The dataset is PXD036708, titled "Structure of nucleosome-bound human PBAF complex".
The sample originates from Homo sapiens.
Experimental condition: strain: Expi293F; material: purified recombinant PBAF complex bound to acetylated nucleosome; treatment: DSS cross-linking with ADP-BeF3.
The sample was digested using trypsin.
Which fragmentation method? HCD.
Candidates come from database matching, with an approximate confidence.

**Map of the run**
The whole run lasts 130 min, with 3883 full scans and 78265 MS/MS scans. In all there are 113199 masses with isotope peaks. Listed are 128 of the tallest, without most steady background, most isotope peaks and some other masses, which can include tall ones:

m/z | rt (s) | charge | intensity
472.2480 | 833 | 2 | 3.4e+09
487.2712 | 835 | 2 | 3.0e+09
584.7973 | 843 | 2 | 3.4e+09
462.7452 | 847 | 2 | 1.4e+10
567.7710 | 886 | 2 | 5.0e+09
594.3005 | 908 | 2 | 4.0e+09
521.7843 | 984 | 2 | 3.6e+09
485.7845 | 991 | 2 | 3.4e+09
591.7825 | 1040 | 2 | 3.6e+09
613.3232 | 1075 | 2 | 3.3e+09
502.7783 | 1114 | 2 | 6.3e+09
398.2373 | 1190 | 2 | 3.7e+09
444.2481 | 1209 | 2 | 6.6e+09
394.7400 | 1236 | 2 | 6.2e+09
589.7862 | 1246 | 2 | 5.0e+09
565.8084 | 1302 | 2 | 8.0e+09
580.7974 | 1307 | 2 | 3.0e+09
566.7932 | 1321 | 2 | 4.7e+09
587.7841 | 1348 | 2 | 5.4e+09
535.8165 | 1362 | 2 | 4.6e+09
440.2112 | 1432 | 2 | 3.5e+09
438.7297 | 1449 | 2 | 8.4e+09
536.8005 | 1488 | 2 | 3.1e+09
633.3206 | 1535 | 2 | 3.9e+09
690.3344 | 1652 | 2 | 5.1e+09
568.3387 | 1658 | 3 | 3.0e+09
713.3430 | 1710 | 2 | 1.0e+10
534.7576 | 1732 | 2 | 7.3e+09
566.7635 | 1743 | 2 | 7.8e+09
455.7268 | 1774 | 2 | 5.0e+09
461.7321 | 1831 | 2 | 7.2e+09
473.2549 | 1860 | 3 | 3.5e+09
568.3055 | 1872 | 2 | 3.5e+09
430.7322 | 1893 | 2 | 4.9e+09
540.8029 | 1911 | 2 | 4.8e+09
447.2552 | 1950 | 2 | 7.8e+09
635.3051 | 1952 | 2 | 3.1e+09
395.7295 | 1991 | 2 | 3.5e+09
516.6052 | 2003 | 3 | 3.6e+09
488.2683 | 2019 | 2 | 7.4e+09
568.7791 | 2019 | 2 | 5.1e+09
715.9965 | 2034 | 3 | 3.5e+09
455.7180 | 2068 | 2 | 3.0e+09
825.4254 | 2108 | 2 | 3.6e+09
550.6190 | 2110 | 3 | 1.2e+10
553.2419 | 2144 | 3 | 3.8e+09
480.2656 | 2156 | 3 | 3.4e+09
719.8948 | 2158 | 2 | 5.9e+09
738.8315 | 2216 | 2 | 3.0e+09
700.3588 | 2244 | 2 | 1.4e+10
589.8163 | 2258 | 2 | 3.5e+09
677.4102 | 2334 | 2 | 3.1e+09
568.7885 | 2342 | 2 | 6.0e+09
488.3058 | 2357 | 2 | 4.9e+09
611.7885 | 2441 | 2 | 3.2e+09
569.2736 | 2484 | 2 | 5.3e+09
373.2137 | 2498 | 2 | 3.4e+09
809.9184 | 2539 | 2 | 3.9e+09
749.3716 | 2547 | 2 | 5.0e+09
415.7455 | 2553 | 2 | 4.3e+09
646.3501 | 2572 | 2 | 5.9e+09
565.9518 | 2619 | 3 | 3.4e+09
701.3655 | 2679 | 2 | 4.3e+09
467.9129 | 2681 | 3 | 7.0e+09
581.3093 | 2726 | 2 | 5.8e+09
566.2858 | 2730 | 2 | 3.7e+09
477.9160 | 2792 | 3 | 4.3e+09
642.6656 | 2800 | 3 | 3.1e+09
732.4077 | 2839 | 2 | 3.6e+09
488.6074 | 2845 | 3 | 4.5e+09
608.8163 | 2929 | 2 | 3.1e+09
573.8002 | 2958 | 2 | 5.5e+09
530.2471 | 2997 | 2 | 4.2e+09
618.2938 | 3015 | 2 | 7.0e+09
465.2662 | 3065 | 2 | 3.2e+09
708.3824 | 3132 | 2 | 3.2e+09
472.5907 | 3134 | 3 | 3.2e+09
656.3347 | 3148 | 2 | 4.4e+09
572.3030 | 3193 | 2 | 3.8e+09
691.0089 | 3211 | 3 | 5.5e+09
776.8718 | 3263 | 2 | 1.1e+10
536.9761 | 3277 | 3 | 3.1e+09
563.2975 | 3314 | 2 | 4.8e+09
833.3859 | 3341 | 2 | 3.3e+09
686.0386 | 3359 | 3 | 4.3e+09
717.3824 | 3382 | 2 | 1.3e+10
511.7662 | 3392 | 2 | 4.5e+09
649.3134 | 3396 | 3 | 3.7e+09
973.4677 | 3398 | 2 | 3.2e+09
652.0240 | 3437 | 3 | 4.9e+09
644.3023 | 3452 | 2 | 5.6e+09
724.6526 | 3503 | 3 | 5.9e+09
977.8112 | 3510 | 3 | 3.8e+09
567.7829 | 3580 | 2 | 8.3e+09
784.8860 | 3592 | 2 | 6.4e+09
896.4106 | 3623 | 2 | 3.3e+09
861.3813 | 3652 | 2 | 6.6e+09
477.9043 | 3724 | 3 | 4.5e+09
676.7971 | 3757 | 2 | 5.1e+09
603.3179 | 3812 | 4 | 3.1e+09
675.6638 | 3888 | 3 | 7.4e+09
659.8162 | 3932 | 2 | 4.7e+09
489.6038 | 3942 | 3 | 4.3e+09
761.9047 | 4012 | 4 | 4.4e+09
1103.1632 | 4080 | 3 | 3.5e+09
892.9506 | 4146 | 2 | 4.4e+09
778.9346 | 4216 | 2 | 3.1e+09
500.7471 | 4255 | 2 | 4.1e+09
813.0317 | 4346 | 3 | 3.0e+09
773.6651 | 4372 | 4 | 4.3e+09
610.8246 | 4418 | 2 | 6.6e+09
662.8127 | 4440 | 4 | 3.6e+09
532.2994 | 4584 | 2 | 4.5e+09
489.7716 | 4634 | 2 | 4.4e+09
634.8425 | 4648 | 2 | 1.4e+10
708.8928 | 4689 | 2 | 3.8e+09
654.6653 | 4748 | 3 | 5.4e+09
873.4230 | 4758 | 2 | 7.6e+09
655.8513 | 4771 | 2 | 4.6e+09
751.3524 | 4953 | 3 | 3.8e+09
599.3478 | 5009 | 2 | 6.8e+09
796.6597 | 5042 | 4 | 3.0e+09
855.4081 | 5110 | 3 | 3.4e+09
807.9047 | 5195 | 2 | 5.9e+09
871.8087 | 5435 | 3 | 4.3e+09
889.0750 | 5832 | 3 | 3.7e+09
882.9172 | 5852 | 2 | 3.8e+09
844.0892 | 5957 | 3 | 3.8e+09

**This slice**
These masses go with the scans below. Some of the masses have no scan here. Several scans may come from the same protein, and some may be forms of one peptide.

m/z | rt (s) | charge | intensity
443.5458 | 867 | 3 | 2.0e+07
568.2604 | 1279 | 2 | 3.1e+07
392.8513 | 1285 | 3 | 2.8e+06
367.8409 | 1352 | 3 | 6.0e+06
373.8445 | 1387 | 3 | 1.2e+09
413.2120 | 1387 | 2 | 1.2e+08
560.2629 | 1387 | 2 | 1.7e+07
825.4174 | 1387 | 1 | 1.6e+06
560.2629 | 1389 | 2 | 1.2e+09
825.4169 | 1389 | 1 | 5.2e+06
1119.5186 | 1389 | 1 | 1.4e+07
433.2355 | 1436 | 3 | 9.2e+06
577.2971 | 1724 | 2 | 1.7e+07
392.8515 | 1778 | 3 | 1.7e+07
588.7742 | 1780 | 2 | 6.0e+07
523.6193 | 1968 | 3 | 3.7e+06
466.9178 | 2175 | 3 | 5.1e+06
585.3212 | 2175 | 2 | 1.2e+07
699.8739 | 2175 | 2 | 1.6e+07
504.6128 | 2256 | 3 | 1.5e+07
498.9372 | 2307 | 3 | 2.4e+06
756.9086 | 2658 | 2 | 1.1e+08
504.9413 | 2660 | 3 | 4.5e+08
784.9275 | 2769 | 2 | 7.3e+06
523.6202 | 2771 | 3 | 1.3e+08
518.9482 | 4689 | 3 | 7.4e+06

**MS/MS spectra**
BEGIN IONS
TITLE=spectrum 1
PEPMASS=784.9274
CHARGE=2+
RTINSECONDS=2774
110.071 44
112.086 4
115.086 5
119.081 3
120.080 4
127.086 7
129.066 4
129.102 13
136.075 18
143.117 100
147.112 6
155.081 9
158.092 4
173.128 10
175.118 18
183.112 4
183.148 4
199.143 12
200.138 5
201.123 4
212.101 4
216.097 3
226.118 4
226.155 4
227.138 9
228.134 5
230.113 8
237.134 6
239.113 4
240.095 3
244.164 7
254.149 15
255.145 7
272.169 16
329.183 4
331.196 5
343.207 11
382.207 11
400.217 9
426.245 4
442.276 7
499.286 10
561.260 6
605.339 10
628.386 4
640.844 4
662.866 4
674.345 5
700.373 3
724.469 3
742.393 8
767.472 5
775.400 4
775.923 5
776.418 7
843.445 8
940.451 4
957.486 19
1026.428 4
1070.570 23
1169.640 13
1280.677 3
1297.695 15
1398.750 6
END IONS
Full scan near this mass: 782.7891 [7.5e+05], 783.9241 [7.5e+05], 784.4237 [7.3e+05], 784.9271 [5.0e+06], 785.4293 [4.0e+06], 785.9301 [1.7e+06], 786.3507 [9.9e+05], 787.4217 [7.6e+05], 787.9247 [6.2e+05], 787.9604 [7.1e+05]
Matches:
1) [Carbamidomethyl]-LTQVLNTHYVAPR 90%
Fragment annotation:
175.118	y1
272.169	y2
343.207	y3
442.276	y4
605.339	y5
742.393	y6
843.445	y7
957.486	y8
1070.570	y9
1169.640	y10
1398.750	y12
400.217	b3
499.286	b4
1297.695	b11
158.092	y1-NH3
255.145	y2-NH3
254.149	b2-H2O
382.207	b3-H2O
143.117	a1
244.164	a2
775.923	precursor-H2O(2+)
776.418	precursor-NH3(2+)
200.138	internal-QV-CO
212.101	internal-TQ-H2O
216.097	internal-NT
228.134	internal-QV
230.113	internal-TQ
239.113	internal-TH
329.183	internal-TQV
110.071	imm. H
112.086	imm. R-NH3
136.075	imm. Y

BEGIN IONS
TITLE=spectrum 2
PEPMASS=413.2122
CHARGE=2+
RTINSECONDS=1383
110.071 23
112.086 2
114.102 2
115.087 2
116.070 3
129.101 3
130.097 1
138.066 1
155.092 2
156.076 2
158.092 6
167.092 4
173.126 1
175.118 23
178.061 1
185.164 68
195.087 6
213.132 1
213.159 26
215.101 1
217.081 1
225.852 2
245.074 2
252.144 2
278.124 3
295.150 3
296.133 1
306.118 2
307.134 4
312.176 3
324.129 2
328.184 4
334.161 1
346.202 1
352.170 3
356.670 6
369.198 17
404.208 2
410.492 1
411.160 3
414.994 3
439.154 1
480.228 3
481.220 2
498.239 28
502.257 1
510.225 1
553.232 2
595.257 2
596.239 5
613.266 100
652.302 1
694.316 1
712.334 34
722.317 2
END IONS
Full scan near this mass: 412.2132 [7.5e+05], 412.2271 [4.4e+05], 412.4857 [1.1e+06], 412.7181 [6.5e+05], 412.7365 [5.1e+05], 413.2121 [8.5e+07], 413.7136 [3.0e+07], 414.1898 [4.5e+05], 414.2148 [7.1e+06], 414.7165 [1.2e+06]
Matches:
1) IVDEGHR 99%
Fragment annotation:
175.118	y1
312.176	y2
369.198	y3
498.239	y4
613.266	y5
307.134	y5(2+)
712.334	y6
356.670	y6(2+)
213.159	b2
328.184	b3
158.092	y1-NH3
295.150	y2-NH3
352.170	y3-NH3
480.228	y4-H2O
595.257	y5-H2O
596.239	y5-NH3
694.316	y6-H2O
185.164	a2
404.208	precursor-H2O(2+)
167.092	internal-GH-CO
195.087	internal-GH
215.101	internal-VD
217.081	internal-DE-CO
245.074	internal-DE
306.118	internal-EGH-H2O
324.129	internal-EGH
439.154	internal-DEGH
110.071	imm. H
112.086	imm. R-NH3

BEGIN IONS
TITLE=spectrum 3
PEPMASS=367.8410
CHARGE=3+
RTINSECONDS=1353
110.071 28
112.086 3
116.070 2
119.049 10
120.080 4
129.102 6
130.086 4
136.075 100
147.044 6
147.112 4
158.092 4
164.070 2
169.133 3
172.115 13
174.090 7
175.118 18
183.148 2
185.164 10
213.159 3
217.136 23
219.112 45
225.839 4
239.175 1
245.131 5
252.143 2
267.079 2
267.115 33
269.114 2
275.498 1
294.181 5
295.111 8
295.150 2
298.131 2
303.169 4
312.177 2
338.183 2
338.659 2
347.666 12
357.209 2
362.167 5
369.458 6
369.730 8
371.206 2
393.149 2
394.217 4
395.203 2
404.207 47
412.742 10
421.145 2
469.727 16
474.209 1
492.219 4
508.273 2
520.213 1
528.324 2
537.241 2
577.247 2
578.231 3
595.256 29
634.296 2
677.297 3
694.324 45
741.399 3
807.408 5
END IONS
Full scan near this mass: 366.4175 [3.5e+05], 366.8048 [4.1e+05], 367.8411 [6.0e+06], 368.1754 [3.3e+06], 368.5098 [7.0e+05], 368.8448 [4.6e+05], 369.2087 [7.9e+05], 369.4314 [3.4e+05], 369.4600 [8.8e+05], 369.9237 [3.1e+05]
Matches:
1) YMIVD[Dehydrated]EGHR 60%
2) YMIVDE[Dehydrated]GHR 25%
Too few site-determining ions to place the modification firmly.
Fragment annotation (best match):
175.118	y1
312.177	y2
595.256	y5
298.131	y5(2+)
694.324	y6
347.666	y6(2+)
807.408	y7
404.207	y7(2+)
469.727	y8(2+)
295.111	b2
158.092	y1-NH3
295.150	y2-NH3
577.247	y5-H2O
578.231	y5-NH3
677.297	y6-NH3
338.659	y6-H2O(2+)
395.203	y7-H2O(2+)
267.115	a2
362.167	precursor-NH3(3+)
185.164	internal-IV-CO
213.159	internal-IV
217.136	internal-MI-CO
245.131	internal-MI
421.145	internal-D[Dehydrated]EGH
110.071	imm. H
112.086	imm. R-NH3
136.075	imm. Y

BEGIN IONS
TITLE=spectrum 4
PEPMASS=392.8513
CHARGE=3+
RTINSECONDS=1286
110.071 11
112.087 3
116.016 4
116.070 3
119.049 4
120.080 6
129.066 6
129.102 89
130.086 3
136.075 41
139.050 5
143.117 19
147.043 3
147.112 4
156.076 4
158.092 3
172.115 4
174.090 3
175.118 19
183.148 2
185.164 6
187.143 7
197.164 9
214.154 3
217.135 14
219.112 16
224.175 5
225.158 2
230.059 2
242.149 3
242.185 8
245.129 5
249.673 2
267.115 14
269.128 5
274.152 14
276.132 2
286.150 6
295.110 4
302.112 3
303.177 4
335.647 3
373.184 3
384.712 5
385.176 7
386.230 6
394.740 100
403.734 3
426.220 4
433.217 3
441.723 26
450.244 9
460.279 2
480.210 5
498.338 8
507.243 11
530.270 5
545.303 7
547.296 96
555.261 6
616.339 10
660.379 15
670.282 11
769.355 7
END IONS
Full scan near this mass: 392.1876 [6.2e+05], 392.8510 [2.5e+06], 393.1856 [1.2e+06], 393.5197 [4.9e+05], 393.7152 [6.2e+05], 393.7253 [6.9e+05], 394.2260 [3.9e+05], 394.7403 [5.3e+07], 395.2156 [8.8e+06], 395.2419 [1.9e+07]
Matches:
1) YMIVDEGH[Carbamidomethyl]R 70%
Fragment annotation:
175.118	y1
426.220	y3
555.261	y4
670.282	y5
335.647	y5(2+)
769.355	y6
441.723	y7(2+)
507.243	y8(2+)
295.110	b2
158.092	y1-NH3
269.128	y4-H2O(2+)
267.115	a2
110.071	imm. H
112.087	imm. R-NH3
136.075	imm. Y

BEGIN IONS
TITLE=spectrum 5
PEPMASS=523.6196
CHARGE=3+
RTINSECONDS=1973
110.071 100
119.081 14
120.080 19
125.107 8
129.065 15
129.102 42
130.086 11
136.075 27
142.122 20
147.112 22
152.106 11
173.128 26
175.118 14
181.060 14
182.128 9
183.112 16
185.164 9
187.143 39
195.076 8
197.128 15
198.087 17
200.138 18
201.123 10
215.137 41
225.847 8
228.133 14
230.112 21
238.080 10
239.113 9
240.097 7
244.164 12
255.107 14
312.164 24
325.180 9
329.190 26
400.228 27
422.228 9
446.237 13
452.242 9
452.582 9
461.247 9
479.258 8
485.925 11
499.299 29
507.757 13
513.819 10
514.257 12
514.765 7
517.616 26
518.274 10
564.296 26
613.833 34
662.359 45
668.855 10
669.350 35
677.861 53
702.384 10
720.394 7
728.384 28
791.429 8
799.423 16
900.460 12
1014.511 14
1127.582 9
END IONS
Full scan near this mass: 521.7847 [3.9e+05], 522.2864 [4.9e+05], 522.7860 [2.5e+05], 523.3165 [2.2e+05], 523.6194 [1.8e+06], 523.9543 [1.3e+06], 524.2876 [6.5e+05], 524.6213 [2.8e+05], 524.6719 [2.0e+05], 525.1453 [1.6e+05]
Matches: not identified

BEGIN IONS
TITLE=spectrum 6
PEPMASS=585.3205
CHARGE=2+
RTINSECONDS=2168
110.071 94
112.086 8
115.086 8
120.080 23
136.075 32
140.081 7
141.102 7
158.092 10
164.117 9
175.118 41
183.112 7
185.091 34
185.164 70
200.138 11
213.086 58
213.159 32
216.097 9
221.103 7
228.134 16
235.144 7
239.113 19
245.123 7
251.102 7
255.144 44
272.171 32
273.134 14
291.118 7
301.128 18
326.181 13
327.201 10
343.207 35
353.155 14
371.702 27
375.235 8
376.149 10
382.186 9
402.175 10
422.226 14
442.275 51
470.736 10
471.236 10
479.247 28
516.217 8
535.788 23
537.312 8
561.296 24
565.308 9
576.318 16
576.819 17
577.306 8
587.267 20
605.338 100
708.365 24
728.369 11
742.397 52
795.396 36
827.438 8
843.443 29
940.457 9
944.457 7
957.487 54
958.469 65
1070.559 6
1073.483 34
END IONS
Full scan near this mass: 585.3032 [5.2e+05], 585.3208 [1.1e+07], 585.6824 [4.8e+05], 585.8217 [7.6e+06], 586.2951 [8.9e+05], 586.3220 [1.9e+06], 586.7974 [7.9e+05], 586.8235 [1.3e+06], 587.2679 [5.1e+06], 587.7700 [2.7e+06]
Relative to scan 1, the neutral mass is about 399.21 Da lighter. The peaks in common include that scan's y1, y2, y3, y4, y5, y6, y7 and y8.
Matches:
1) VLNTHYVAPR 99%
Fragment annotation:
175.118	y1
272.171	y2
343.207	y3
442.275	y4
605.338	y5
742.397	y6
371.702	y6(2+)
843.443	y7
422.226	y7(2+)
957.487	y8
479.247	y8(2+)
535.788	y9(2+)
213.159	b2
327.201	b3
565.308	b5
728.369	b6
827.438	b7
158.092	y1-NH3
255.144	y2-NH3
326.181	y3-NH3
940.457	y8-NH3
470.736	y8-NH3(2+)
185.164	a2
537.312	a5
576.318	precursor-H2O(2+)
200.138	internal-LN-CO
216.097	internal-NT
221.103	internal-TH-H2O
228.134	internal-LN
239.113	internal-TH
273.134	internal-HY-CO
301.128	internal-HY
353.155	internal-NTH
402.175	internal-THY
471.236	internal-HYVA
516.217	internal-NTHY
110.071	imm. H
112.086	imm. R-NH3
136.075	imm. Y
576.819	precursor-H2O(2+) isotope

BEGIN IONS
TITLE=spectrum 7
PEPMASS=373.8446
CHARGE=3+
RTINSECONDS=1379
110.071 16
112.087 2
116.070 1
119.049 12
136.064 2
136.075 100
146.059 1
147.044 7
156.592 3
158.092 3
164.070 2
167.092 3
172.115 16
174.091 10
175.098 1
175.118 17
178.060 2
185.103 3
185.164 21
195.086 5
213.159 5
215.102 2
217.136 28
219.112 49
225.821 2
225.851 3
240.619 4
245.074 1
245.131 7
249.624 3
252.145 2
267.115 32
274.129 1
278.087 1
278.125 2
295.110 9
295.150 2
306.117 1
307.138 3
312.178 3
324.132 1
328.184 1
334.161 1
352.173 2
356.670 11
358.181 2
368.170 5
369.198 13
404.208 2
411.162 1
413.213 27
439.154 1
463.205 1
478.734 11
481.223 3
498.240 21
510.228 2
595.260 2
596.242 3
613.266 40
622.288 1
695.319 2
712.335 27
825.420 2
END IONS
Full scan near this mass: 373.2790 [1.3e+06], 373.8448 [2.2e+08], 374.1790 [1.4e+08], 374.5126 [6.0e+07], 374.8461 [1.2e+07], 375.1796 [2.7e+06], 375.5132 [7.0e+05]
Against scan 2, this peptide measures about 294.10 Da heavier. The two peak together, so the shorter may have broken off the longer in the ion source. Recurring here: scan 2's y1, y2, y3, y4, y5, y5(2+), y6 and y6(2+). Shifted by that mass: scan 2's b3 to 622.288 (b5 here).
Matches:
1) YMIVDEGHR 99%
Fragment annotation:
175.118	y1
312.178	y2
156.592	y2(2+)
369.198	y3
185.103	y3(2+)
498.240	y4
249.624	y4(2+)
613.266	y5
307.138	y5(2+)
712.335	y6
356.670	y6(2+)
825.420	y7
413.213	y7(2+)
478.734	y8(2+)
295.110	b2
622.288	b5
158.092	y1-NH3
295.150	y2-NH3
352.173	y3-NH3
240.619	y4-H2O(2+)
595.260	y5-H2O
596.242	y5-NH3
404.208	y7-H2O(2+)
267.115	a2
368.170	precursor-NH3(3+)
167.092	internal-GH-CO
185.164	internal-IV-CO
195.086	internal-GH
213.159	internal-IV
215.102	internal-VD
217.136	internal-MI-CO
245.074	internal-DE
245.131	internal-MI
306.117	internal-EGH-H2O
324.132	internal-EGH
328.184	internal-IVD
439.154	internal-DEGH
110.071	imm. H
112.087	imm. R-NH3
136.075	imm. Y

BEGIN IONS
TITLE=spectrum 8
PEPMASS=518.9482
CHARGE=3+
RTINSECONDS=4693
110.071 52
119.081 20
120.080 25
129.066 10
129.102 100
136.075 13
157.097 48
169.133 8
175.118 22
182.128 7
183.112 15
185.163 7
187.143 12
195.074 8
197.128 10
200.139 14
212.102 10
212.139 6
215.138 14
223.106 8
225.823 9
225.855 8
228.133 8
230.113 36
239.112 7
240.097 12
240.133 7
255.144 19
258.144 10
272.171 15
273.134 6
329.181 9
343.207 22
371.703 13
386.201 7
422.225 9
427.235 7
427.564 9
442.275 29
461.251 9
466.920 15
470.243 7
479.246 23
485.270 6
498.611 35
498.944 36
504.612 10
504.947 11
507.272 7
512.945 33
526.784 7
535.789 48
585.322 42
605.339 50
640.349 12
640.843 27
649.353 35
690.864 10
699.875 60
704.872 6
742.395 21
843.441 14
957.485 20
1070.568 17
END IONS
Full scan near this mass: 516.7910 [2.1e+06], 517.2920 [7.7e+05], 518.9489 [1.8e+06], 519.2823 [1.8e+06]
Against scan 1, this peptide measures about 14.02 Da lighter. Recurring here: that scan's y2, y3, y4, y5, y6, y7, y8 and y9. Moved by the same mass: that scan's b3 to 386.201, b4 to 485.270.
Matches:
1) [Carbamyl]-LTQVLNTHYVAPR 85%
Fragment annotation:
175.118	y1
272.171	y2
343.207	y3
442.275	y4
605.339	y5
742.395	y6
371.703	y6(2+)
843.441	y7
422.225	y7(2+)
957.485	y8
479.246	y8(2+)
1070.568	y9
535.789	y9(2+)
585.322	y10(2+)
649.353	y11(2+)
699.875	y12(2+)
466.920	y12(3+)
157.097	b1
258.144	b2
386.201	b3
485.270	b4
690.864	b12(2+)
255.144	y2-NH3
470.243	y8-H2O(2+)
526.784	y9-H2O(2+)
640.349	y11-H2O(2+)
640.843	y11-NH3(2+)
240.133	b2-H2O
129.102	a1
512.945	precursor-H2O(3+)
200.139	internal-QV-CO
212.102	internal-TQ-H2O
228.133	internal-QV
230.113	internal-TQ
239.112	internal-TH
329.181	internal-TQV
110.071	imm. H
136.075	imm. Y

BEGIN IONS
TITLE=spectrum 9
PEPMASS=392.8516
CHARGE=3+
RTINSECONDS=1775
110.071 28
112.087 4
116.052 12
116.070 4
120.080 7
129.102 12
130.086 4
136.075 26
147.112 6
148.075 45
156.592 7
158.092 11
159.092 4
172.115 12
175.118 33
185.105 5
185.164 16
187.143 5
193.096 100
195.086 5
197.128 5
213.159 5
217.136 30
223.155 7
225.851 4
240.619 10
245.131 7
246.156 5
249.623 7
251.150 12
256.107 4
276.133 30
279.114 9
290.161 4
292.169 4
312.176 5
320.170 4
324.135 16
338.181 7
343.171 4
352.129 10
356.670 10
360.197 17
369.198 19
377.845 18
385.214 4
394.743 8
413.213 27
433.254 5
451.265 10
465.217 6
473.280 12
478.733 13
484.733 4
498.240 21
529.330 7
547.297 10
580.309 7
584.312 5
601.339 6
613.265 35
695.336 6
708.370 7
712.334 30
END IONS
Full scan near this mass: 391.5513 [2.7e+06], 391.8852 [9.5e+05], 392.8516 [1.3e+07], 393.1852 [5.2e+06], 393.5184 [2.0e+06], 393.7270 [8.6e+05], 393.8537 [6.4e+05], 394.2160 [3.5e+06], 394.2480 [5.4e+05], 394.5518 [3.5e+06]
Relative to scan 7, this peptide measures about 57.02 Da heavier. Shared peaks include scan 7's y3(2+), y4, y4(2+), y5, y6, y6(2+), y7(2+) and y8(2+). Moved by the same mass: that scan's b2 to 352.129.
Matches:
1) [Carbamidomethyl]-YMIVDEGHR 85%
Fragment annotation:
175.118	y1
312.176	y2
156.592	y2(2+)
369.198	y3
185.105	y3(2+)
498.240	y4
249.623	y4(2+)
613.265	y5
712.334	y6
356.670	y6(2+)
413.213	y7(2+)
478.733	y8(2+)
352.129	b2
465.217	b3
158.092	y1-NH3
240.619	y4-H2O(2+)
193.096	a1
324.135	a2
185.164	internal-IV-CO
195.086	internal-GH
213.159	internal-IV
217.136	internal-MI-CO
245.131	internal-MI
110.071	imm. H
112.087	imm. R-NH3
136.075	imm. Y

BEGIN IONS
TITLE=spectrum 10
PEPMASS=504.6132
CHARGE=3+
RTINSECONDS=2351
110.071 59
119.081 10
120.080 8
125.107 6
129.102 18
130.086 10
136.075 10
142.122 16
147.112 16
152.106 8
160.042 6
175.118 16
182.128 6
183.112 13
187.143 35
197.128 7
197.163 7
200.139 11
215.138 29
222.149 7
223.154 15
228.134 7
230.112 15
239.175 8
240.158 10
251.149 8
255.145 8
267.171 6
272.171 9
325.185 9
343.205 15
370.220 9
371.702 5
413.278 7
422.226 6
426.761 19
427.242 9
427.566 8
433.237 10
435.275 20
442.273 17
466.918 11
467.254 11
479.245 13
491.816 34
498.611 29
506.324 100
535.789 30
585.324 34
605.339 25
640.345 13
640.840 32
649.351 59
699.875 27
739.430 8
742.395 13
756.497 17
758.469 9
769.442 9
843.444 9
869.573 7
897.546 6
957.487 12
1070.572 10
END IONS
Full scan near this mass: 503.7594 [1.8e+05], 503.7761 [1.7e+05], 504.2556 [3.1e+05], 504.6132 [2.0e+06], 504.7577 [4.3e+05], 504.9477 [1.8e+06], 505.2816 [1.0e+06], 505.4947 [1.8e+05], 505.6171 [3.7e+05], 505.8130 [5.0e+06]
Compared with scan 1, this peptide measures about 57.02 Da lighter. Recurring here: scan 1's y1, y2, y3, y5, y6, y7 and y8.
Matches:
1) LTQVLNTHYVAPR 99%
Fragment annotation:
175.118	y1
272.171	y2
343.205	y3
605.339	y5
742.395	y6
371.702	y6(2+)
843.444	y7
422.226	y7(2+)
957.487	y8
479.245	y8(2+)
649.351	y11(2+)
433.237	y11(3+)
699.875	y12(2+)
466.918	y12(3+)
215.138	b2
535.789	b9(2+)
255.145	y2-NH3
640.345	y11-H2O(2+)
640.840	y11-NH3(2+)
197.128	b2-H2O
325.185	b3-H2O
187.143	a2
498.611	precursor-H2O(3+)
200.139	internal-QV-CO
228.134	internal-QV
230.112	internal-TQ
110.071	imm. H
136.075	imm. Y
467.254	y12(3+) isotope

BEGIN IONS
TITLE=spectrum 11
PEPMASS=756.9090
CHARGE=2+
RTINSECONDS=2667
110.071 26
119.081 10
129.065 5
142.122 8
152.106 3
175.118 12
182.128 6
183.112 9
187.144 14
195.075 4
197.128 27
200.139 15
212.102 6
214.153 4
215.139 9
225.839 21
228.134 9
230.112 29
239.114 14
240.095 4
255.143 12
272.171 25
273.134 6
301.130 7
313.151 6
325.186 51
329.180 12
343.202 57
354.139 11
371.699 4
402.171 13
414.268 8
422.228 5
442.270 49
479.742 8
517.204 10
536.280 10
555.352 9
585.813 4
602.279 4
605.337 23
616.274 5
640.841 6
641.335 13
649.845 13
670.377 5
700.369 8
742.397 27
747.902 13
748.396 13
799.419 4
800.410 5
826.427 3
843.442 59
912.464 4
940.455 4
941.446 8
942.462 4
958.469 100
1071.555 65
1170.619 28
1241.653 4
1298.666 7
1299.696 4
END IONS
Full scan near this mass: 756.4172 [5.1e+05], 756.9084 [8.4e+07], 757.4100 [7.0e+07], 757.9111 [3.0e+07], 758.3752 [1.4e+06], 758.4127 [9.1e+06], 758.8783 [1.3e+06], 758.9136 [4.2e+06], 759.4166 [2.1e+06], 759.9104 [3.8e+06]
Compared with scan 10, this peptide measures about 0.99 Da heavier. The peaks in common include that scan's b2, y1, y2, y5, y6, y6(2+), y7 and y7(2+). Shifted by that mass, divided by the ion's charge: that scan's b9(2+) to 536.280, y8 to 958.469, y8(2+) to 479.742, y11(2+) to 649.845, y12(2+) to 700.369.
Matches:
1) LTQVLN[Deamidated]THYVAPR 99%
Fragment annotation:
175.118	y1
272.171	y2
605.337	y5
742.397	y6
371.699	y6(2+)
843.442	y7
422.228	y7(2+)
958.469	y8
479.742	y8(2+)
1298.666	y11
649.845	y11(2+)
700.369	y12(2+)
215.139	b2
343.202	b3
442.270	b4
555.352	b5
670.377	b6
1071.555	b9
536.280	b9(2+)
1170.619	b10
585.813	b10(2+)
1241.653	b11
255.143	y2-NH3
826.427	y7-NH3
940.455	y8-H2O
941.446	y8-NH3
640.841	y11-H2O(2+)
641.335	y11-NH3(2+)
197.128	b2-H2O
325.186	b3-H2O
187.144	a2
414.268	a4
747.902	precursor-H2O(2+)
748.396	precursor-NH3(2+)
200.139	internal-QV-CO
212.102	internal-TQ-H2O
228.134	internal-QV
230.112	internal-TQ
239.114	internal-TH
273.134	internal-HY-CO
301.130	internal-HY
329.180	internal-TQV
354.139	internal-N[Deamidated]TH
517.204	internal-N[Deamidated]THY
110.071	imm. H

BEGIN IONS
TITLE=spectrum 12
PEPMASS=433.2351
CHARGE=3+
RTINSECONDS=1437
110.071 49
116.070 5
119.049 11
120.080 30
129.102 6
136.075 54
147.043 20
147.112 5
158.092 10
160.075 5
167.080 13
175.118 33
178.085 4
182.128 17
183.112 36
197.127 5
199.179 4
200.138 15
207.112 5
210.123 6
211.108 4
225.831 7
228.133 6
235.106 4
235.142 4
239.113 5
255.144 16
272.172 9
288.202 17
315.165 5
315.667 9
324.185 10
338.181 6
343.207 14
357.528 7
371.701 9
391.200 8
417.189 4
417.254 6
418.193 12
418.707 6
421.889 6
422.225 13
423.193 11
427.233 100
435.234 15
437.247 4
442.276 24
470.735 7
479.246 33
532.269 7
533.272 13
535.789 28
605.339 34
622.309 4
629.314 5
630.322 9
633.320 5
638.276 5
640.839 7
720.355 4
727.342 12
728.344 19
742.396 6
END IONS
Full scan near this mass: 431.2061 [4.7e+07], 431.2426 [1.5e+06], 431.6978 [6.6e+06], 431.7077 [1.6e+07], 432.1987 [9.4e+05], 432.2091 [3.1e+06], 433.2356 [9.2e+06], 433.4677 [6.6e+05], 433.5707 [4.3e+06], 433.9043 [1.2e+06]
Against scan 6, this peptide measures about 128.06 Da heavier. Recurring here: scan 6's y3, y4, y5, y6, y6(2+), y7(2+), y8(2+) and y9(2+).
Matches:
1) QVLNTHYVAPR 99%
Fragment annotation:
175.118	y1
272.172	y2
343.207	y3
442.276	y4
605.339	y5
742.396	y6
371.701	y6(2+)
422.225	y7(2+)
479.246	y8(2+)
535.789	y9(2+)
357.528	y9(3+)
228.133	b2
158.092	y1-NH3
255.144	y2-NH3
470.735	y8-NH3(2+)
210.123	b2-H2O
211.108	b2-NH3
437.247	b4-H2O
338.181	b6-H2O(2+)
200.138	a2
427.233	precursor-H2O(3+)
239.113	internal-TH
110.071	imm. H
136.075	imm. Y

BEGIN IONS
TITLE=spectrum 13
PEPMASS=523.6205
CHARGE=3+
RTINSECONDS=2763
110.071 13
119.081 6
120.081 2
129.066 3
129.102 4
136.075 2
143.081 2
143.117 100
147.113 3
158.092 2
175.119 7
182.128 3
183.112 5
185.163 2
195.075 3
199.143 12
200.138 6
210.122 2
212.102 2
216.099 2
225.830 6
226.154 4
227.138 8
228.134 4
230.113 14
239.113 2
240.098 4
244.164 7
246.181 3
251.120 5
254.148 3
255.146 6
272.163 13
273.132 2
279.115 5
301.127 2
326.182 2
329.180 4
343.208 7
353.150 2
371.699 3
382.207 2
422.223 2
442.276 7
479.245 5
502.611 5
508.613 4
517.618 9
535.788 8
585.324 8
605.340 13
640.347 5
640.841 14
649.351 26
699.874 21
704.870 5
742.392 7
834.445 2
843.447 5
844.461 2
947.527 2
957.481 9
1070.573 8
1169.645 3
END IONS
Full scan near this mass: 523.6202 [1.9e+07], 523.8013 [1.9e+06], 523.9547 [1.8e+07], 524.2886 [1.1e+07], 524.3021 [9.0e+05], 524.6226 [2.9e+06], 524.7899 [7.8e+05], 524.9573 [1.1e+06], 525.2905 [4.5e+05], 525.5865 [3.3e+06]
Same neutral mass as scan 1, in a different charge state and at about the same time. The peaks in common include that scan's y3, y4, y5, y6, y7, y8, y9 and y10.
Matches:
1) [Carbamidomethyl]-LTQVLNTHYVAPR 80%
Fragment annotation:
175.119	y1
343.208	y3
442.276	y4
605.340	y5
742.392	y6
371.699	y6(2+)
843.447	y7
422.223	y7(2+)
957.481	y8
479.245	y8(2+)
1070.573	y9
535.788	y9(2+)
1169.645	y10
585.324	y10(2+)
699.874	y12(2+)
272.163	b2
649.351	b11(2+)
158.092	y1-NH3
255.146	y2-NH3
326.182	y3-NH3
254.148	b2-H2O
382.207	b3-H2O
640.347	b11-H2O(2+)
640.841	b11-NH3(2+)
143.117	a1
244.164	a2
517.618	precursor-H2O(3+)
200.138	internal-QV-CO
212.102	internal-TQ-H2O
216.099	internal-NT
228.134	internal-QV
230.113	internal-TQ
239.113	internal-TH
273.132	internal-HY-CO
301.127	internal-HY
329.180	internal-TQV
110.071	imm. H
136.075	imm. Y

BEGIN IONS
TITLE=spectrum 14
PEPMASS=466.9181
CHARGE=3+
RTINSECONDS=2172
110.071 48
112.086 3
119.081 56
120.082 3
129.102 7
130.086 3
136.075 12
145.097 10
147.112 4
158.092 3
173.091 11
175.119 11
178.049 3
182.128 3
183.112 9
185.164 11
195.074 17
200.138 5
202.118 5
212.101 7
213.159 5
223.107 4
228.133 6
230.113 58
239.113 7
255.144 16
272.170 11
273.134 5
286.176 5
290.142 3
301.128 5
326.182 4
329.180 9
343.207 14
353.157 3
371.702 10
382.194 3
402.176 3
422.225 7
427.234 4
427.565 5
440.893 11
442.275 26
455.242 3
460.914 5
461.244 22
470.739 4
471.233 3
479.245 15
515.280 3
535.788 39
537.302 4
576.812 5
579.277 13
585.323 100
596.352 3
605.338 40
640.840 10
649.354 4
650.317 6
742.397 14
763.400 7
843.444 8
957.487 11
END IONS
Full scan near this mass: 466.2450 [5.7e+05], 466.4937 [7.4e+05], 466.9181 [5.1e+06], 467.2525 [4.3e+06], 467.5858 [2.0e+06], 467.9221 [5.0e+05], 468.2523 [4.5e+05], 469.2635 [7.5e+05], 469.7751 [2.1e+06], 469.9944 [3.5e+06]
Against scan 12, this peptide measures about 101.05 Da heavier. The peaks in common include that scan's y1, y2, y3, y5, y6, y6(2+), y7(2+) and y9(2+). Shifted by that mass: scan 12's b2 to 329.180 (b3 here).
Matches:
1) TQVLNTHYVAPR 99%
Fragment annotation:
175.119	y1
272.170	y2
343.207	y3
605.338	y5
742.397	y6
371.702	y6(2+)
843.444	y7
422.225	y7(2+)
535.788	y9(2+)
585.323	y10(2+)
649.354	y11(2+)
230.113	b2
329.180	b3
479.245	b8(2+)
158.092	y1-NH3
255.144	y2-NH3
326.182	y3-NH3
576.812	y10-NH3(2+)
640.840	y11-NH3(2+)
212.101	b2-H2O
202.118	a2
460.914	precursor-H2O(3+)
461.244	precursor-NH3(3+)
185.164	internal-VL-CO
200.138	internal-QV-CO
213.159	internal-VL
228.133	internal-QV
239.113	internal-TH
273.134	internal-HY-CO
301.128	internal-HY
353.157	internal-NTH
402.176	internal-THY
471.233	internal-HYVA
110.071	imm. H
112.086	imm. R-NH3
136.075	imm. Y

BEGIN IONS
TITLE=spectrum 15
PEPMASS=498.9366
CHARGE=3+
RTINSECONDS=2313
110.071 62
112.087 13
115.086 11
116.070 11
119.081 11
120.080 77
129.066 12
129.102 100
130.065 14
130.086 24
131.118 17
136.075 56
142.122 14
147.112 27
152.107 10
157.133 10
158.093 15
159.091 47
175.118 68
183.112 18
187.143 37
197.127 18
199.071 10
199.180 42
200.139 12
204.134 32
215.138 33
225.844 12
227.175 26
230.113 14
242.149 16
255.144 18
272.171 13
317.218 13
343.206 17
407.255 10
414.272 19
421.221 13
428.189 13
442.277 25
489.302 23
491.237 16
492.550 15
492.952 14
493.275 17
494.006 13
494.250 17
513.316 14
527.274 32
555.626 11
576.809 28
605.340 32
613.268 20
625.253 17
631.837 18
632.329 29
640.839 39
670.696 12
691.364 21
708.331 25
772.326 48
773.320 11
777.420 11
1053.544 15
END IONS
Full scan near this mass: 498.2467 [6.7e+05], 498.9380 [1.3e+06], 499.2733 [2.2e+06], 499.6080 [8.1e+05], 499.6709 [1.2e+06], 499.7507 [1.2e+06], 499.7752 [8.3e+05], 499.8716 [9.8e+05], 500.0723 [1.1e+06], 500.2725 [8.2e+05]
Relative to scan 10, this peptide measures about 17.03 Da lighter. Recurring here: that scan's b2, y1, y2, y3 and y5. Moved by the same mass, divided by the ion's charge: that scan's b9(2+) to 527.274, y11(2+) to 640.839, y12(2+) to 691.364.
Matches:
1) LTQVLN[Ammonia-loss]THYVAPR 70%
Fragment annotation:
175.118	y1
272.171	y2
343.206	y3
442.277	y4
605.340	y5
640.839	y11(2+)
691.364	y12(2+)
215.138	b2
1053.544	b9
527.274	b9(2+)
576.809	b10(2+)
158.093	y1-NH3
255.144	y2-NH3
631.837	y11-H2O(2+)
632.329	y11-NH3(2+)
197.127	b2-H2O
187.143	a2
110.071	imm. H
112.087	imm. R-NH3
136.075	imm. Y

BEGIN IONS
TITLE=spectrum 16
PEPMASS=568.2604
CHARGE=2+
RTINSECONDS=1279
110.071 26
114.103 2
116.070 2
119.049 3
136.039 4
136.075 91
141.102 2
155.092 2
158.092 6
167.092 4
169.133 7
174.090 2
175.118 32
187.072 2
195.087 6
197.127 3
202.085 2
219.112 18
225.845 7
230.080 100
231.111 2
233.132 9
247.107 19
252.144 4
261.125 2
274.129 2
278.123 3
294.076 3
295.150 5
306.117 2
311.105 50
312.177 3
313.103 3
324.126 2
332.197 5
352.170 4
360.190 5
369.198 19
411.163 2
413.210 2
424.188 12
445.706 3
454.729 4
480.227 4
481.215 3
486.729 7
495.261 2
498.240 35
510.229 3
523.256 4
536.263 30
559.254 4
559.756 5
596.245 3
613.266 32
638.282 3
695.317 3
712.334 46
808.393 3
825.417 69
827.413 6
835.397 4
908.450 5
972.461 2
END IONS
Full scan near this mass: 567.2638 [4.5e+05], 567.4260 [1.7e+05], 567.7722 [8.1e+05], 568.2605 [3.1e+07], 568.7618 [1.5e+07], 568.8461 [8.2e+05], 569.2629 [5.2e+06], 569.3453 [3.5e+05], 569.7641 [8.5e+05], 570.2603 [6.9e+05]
Against scan 7, the neutral mass is about 15.99 Da heavier. The peaks in common include that scan's y1, y2, y3, y4, y5, y6, y7 and y7(2+). Moved by the same mass, divided by the ion's charge: that scan's b2 to 311.105, b5 to 638.282, y8(2+) to 486.729.
Matches:
1) YM[Oxidation]IVDEGHR 99%
Fragment annotation:
175.118	y1
312.177	y2
369.198	y3
498.240	y4
613.266	y5
712.334	y6
825.417	y7
413.210	y7(2+)
972.461	y8
486.729	y8(2+)
311.105	b2
424.188	b3
523.256	b4
638.282	b5
158.092	y1-NH3
295.150	y2-NH3
352.170	y3-NH3
480.227	y4-H2O
596.245	y5-NH3
808.393	y7-NH3
908.450	y8-CH4SO
454.729	y8-CH4SO(2+)
247.107	b2-CH4SO
360.190	b3-CH4SO
495.261	a4
536.263	precursor-CH4SO(2+)
559.254	precursor-H2O(2+)
167.092	internal-GH-CO
187.072	internal-EG
195.087	internal-GH
233.132	internal-M[Oxidation]I-CO
261.125	internal-M[Oxidation]I
306.117	internal-EGH-H2O
324.126	internal-EGH
110.071	imm. H
136.075	imm. Y
559.756	precursor-H2O(2+) isotope

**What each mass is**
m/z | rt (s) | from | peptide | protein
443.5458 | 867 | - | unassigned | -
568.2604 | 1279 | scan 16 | YM[Oxidation]IVDEGHR | SMARCA4 (or a close relative)
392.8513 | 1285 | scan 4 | YMIVDEGH[Carbamidomethyl]R (uncertain) | SMARCA4 (or a close relative), if the peptide is right
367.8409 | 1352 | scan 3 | YMIVD[Dehydrated]EGHR (site uncertain) | SMARCA4 (or a close relative)
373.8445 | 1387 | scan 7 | YMIVDEGHR | SMARCA4 (or a close relative)
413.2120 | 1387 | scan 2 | IVDEGHR | SMARCA4 (or a close relative)
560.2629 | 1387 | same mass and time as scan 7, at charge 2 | YMIVDEGHR | SMARCA4 (or a close relative)
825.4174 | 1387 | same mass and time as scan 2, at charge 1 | IVDEGHR | SMARCA4 (or a close relative)
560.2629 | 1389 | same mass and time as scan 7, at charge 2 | YMIVDEGHR | SMARCA4 (or a close relative)
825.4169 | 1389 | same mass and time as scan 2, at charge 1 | IVDEGHR | SMARCA4 (or a close relative)
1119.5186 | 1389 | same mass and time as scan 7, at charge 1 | YMIVDEGHR | SMARCA4 (or a close relative)
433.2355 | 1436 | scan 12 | QVLNTHYVAPR | SMARCA4 (or a close relative)
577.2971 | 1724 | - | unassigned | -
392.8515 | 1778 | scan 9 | [Carbamidomethyl]-YMIVDEGHR | SMARCA4 (or a close relative)
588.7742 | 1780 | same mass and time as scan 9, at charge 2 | [Carbamidomethyl]-YMIVDEGHR | SMARCA4 (or a close relative)
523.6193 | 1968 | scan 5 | unassigned | -
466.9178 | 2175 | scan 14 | TQVLNTHYVAPR | SMARCA4 (or a close relative)
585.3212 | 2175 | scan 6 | VLNTHYVAPR | SMARCA4 (or a close relative)
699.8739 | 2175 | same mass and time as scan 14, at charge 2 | TQVLNTHYVAPR | SMARCA4 (or a close relative)
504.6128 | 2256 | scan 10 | LTQVLNTHYVAPR | SMARCA4 (or a close relative)
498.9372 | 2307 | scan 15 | LTQVLN[Ammonia-loss]THYVAPR (uncertain) | SMARCA4 (or a close relative), if the peptide is right
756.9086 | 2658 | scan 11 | LTQVLN[Deamidated]THYVAPR | SMARCA4 (or a close relative)
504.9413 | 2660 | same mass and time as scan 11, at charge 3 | LTQVLN[Deamidated]THYVAPR | SMARCA4 (or a close relative)
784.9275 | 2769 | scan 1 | [Carbamidomethyl]-LTQVLNTHYVAPR | SMARCA4 (or a close relative)
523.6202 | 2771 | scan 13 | [Carbamidomethyl]-LTQVLNTHYVAPR (uncertain) | SMARCA4 (or a close relative), if the peptide is right
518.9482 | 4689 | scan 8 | [Carbamyl]-LTQVLNTHYVAPR | SMARCA4 (or a close relative)

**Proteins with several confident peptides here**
- Scans 1, 2, 3, 6, 7, 8, 9, 10, 11, 12, 14 and 16: 6 peptides of SWI/SNF-related matrix-associated actin-dependent regulator of chromatin subfamily A member 4 (SMARCA4, P51532). These scans cover residues 877-885 and 893-905 of its 1647 residues. Each could also come from a close relative. Scans 4, 13 and 15 may belong here too.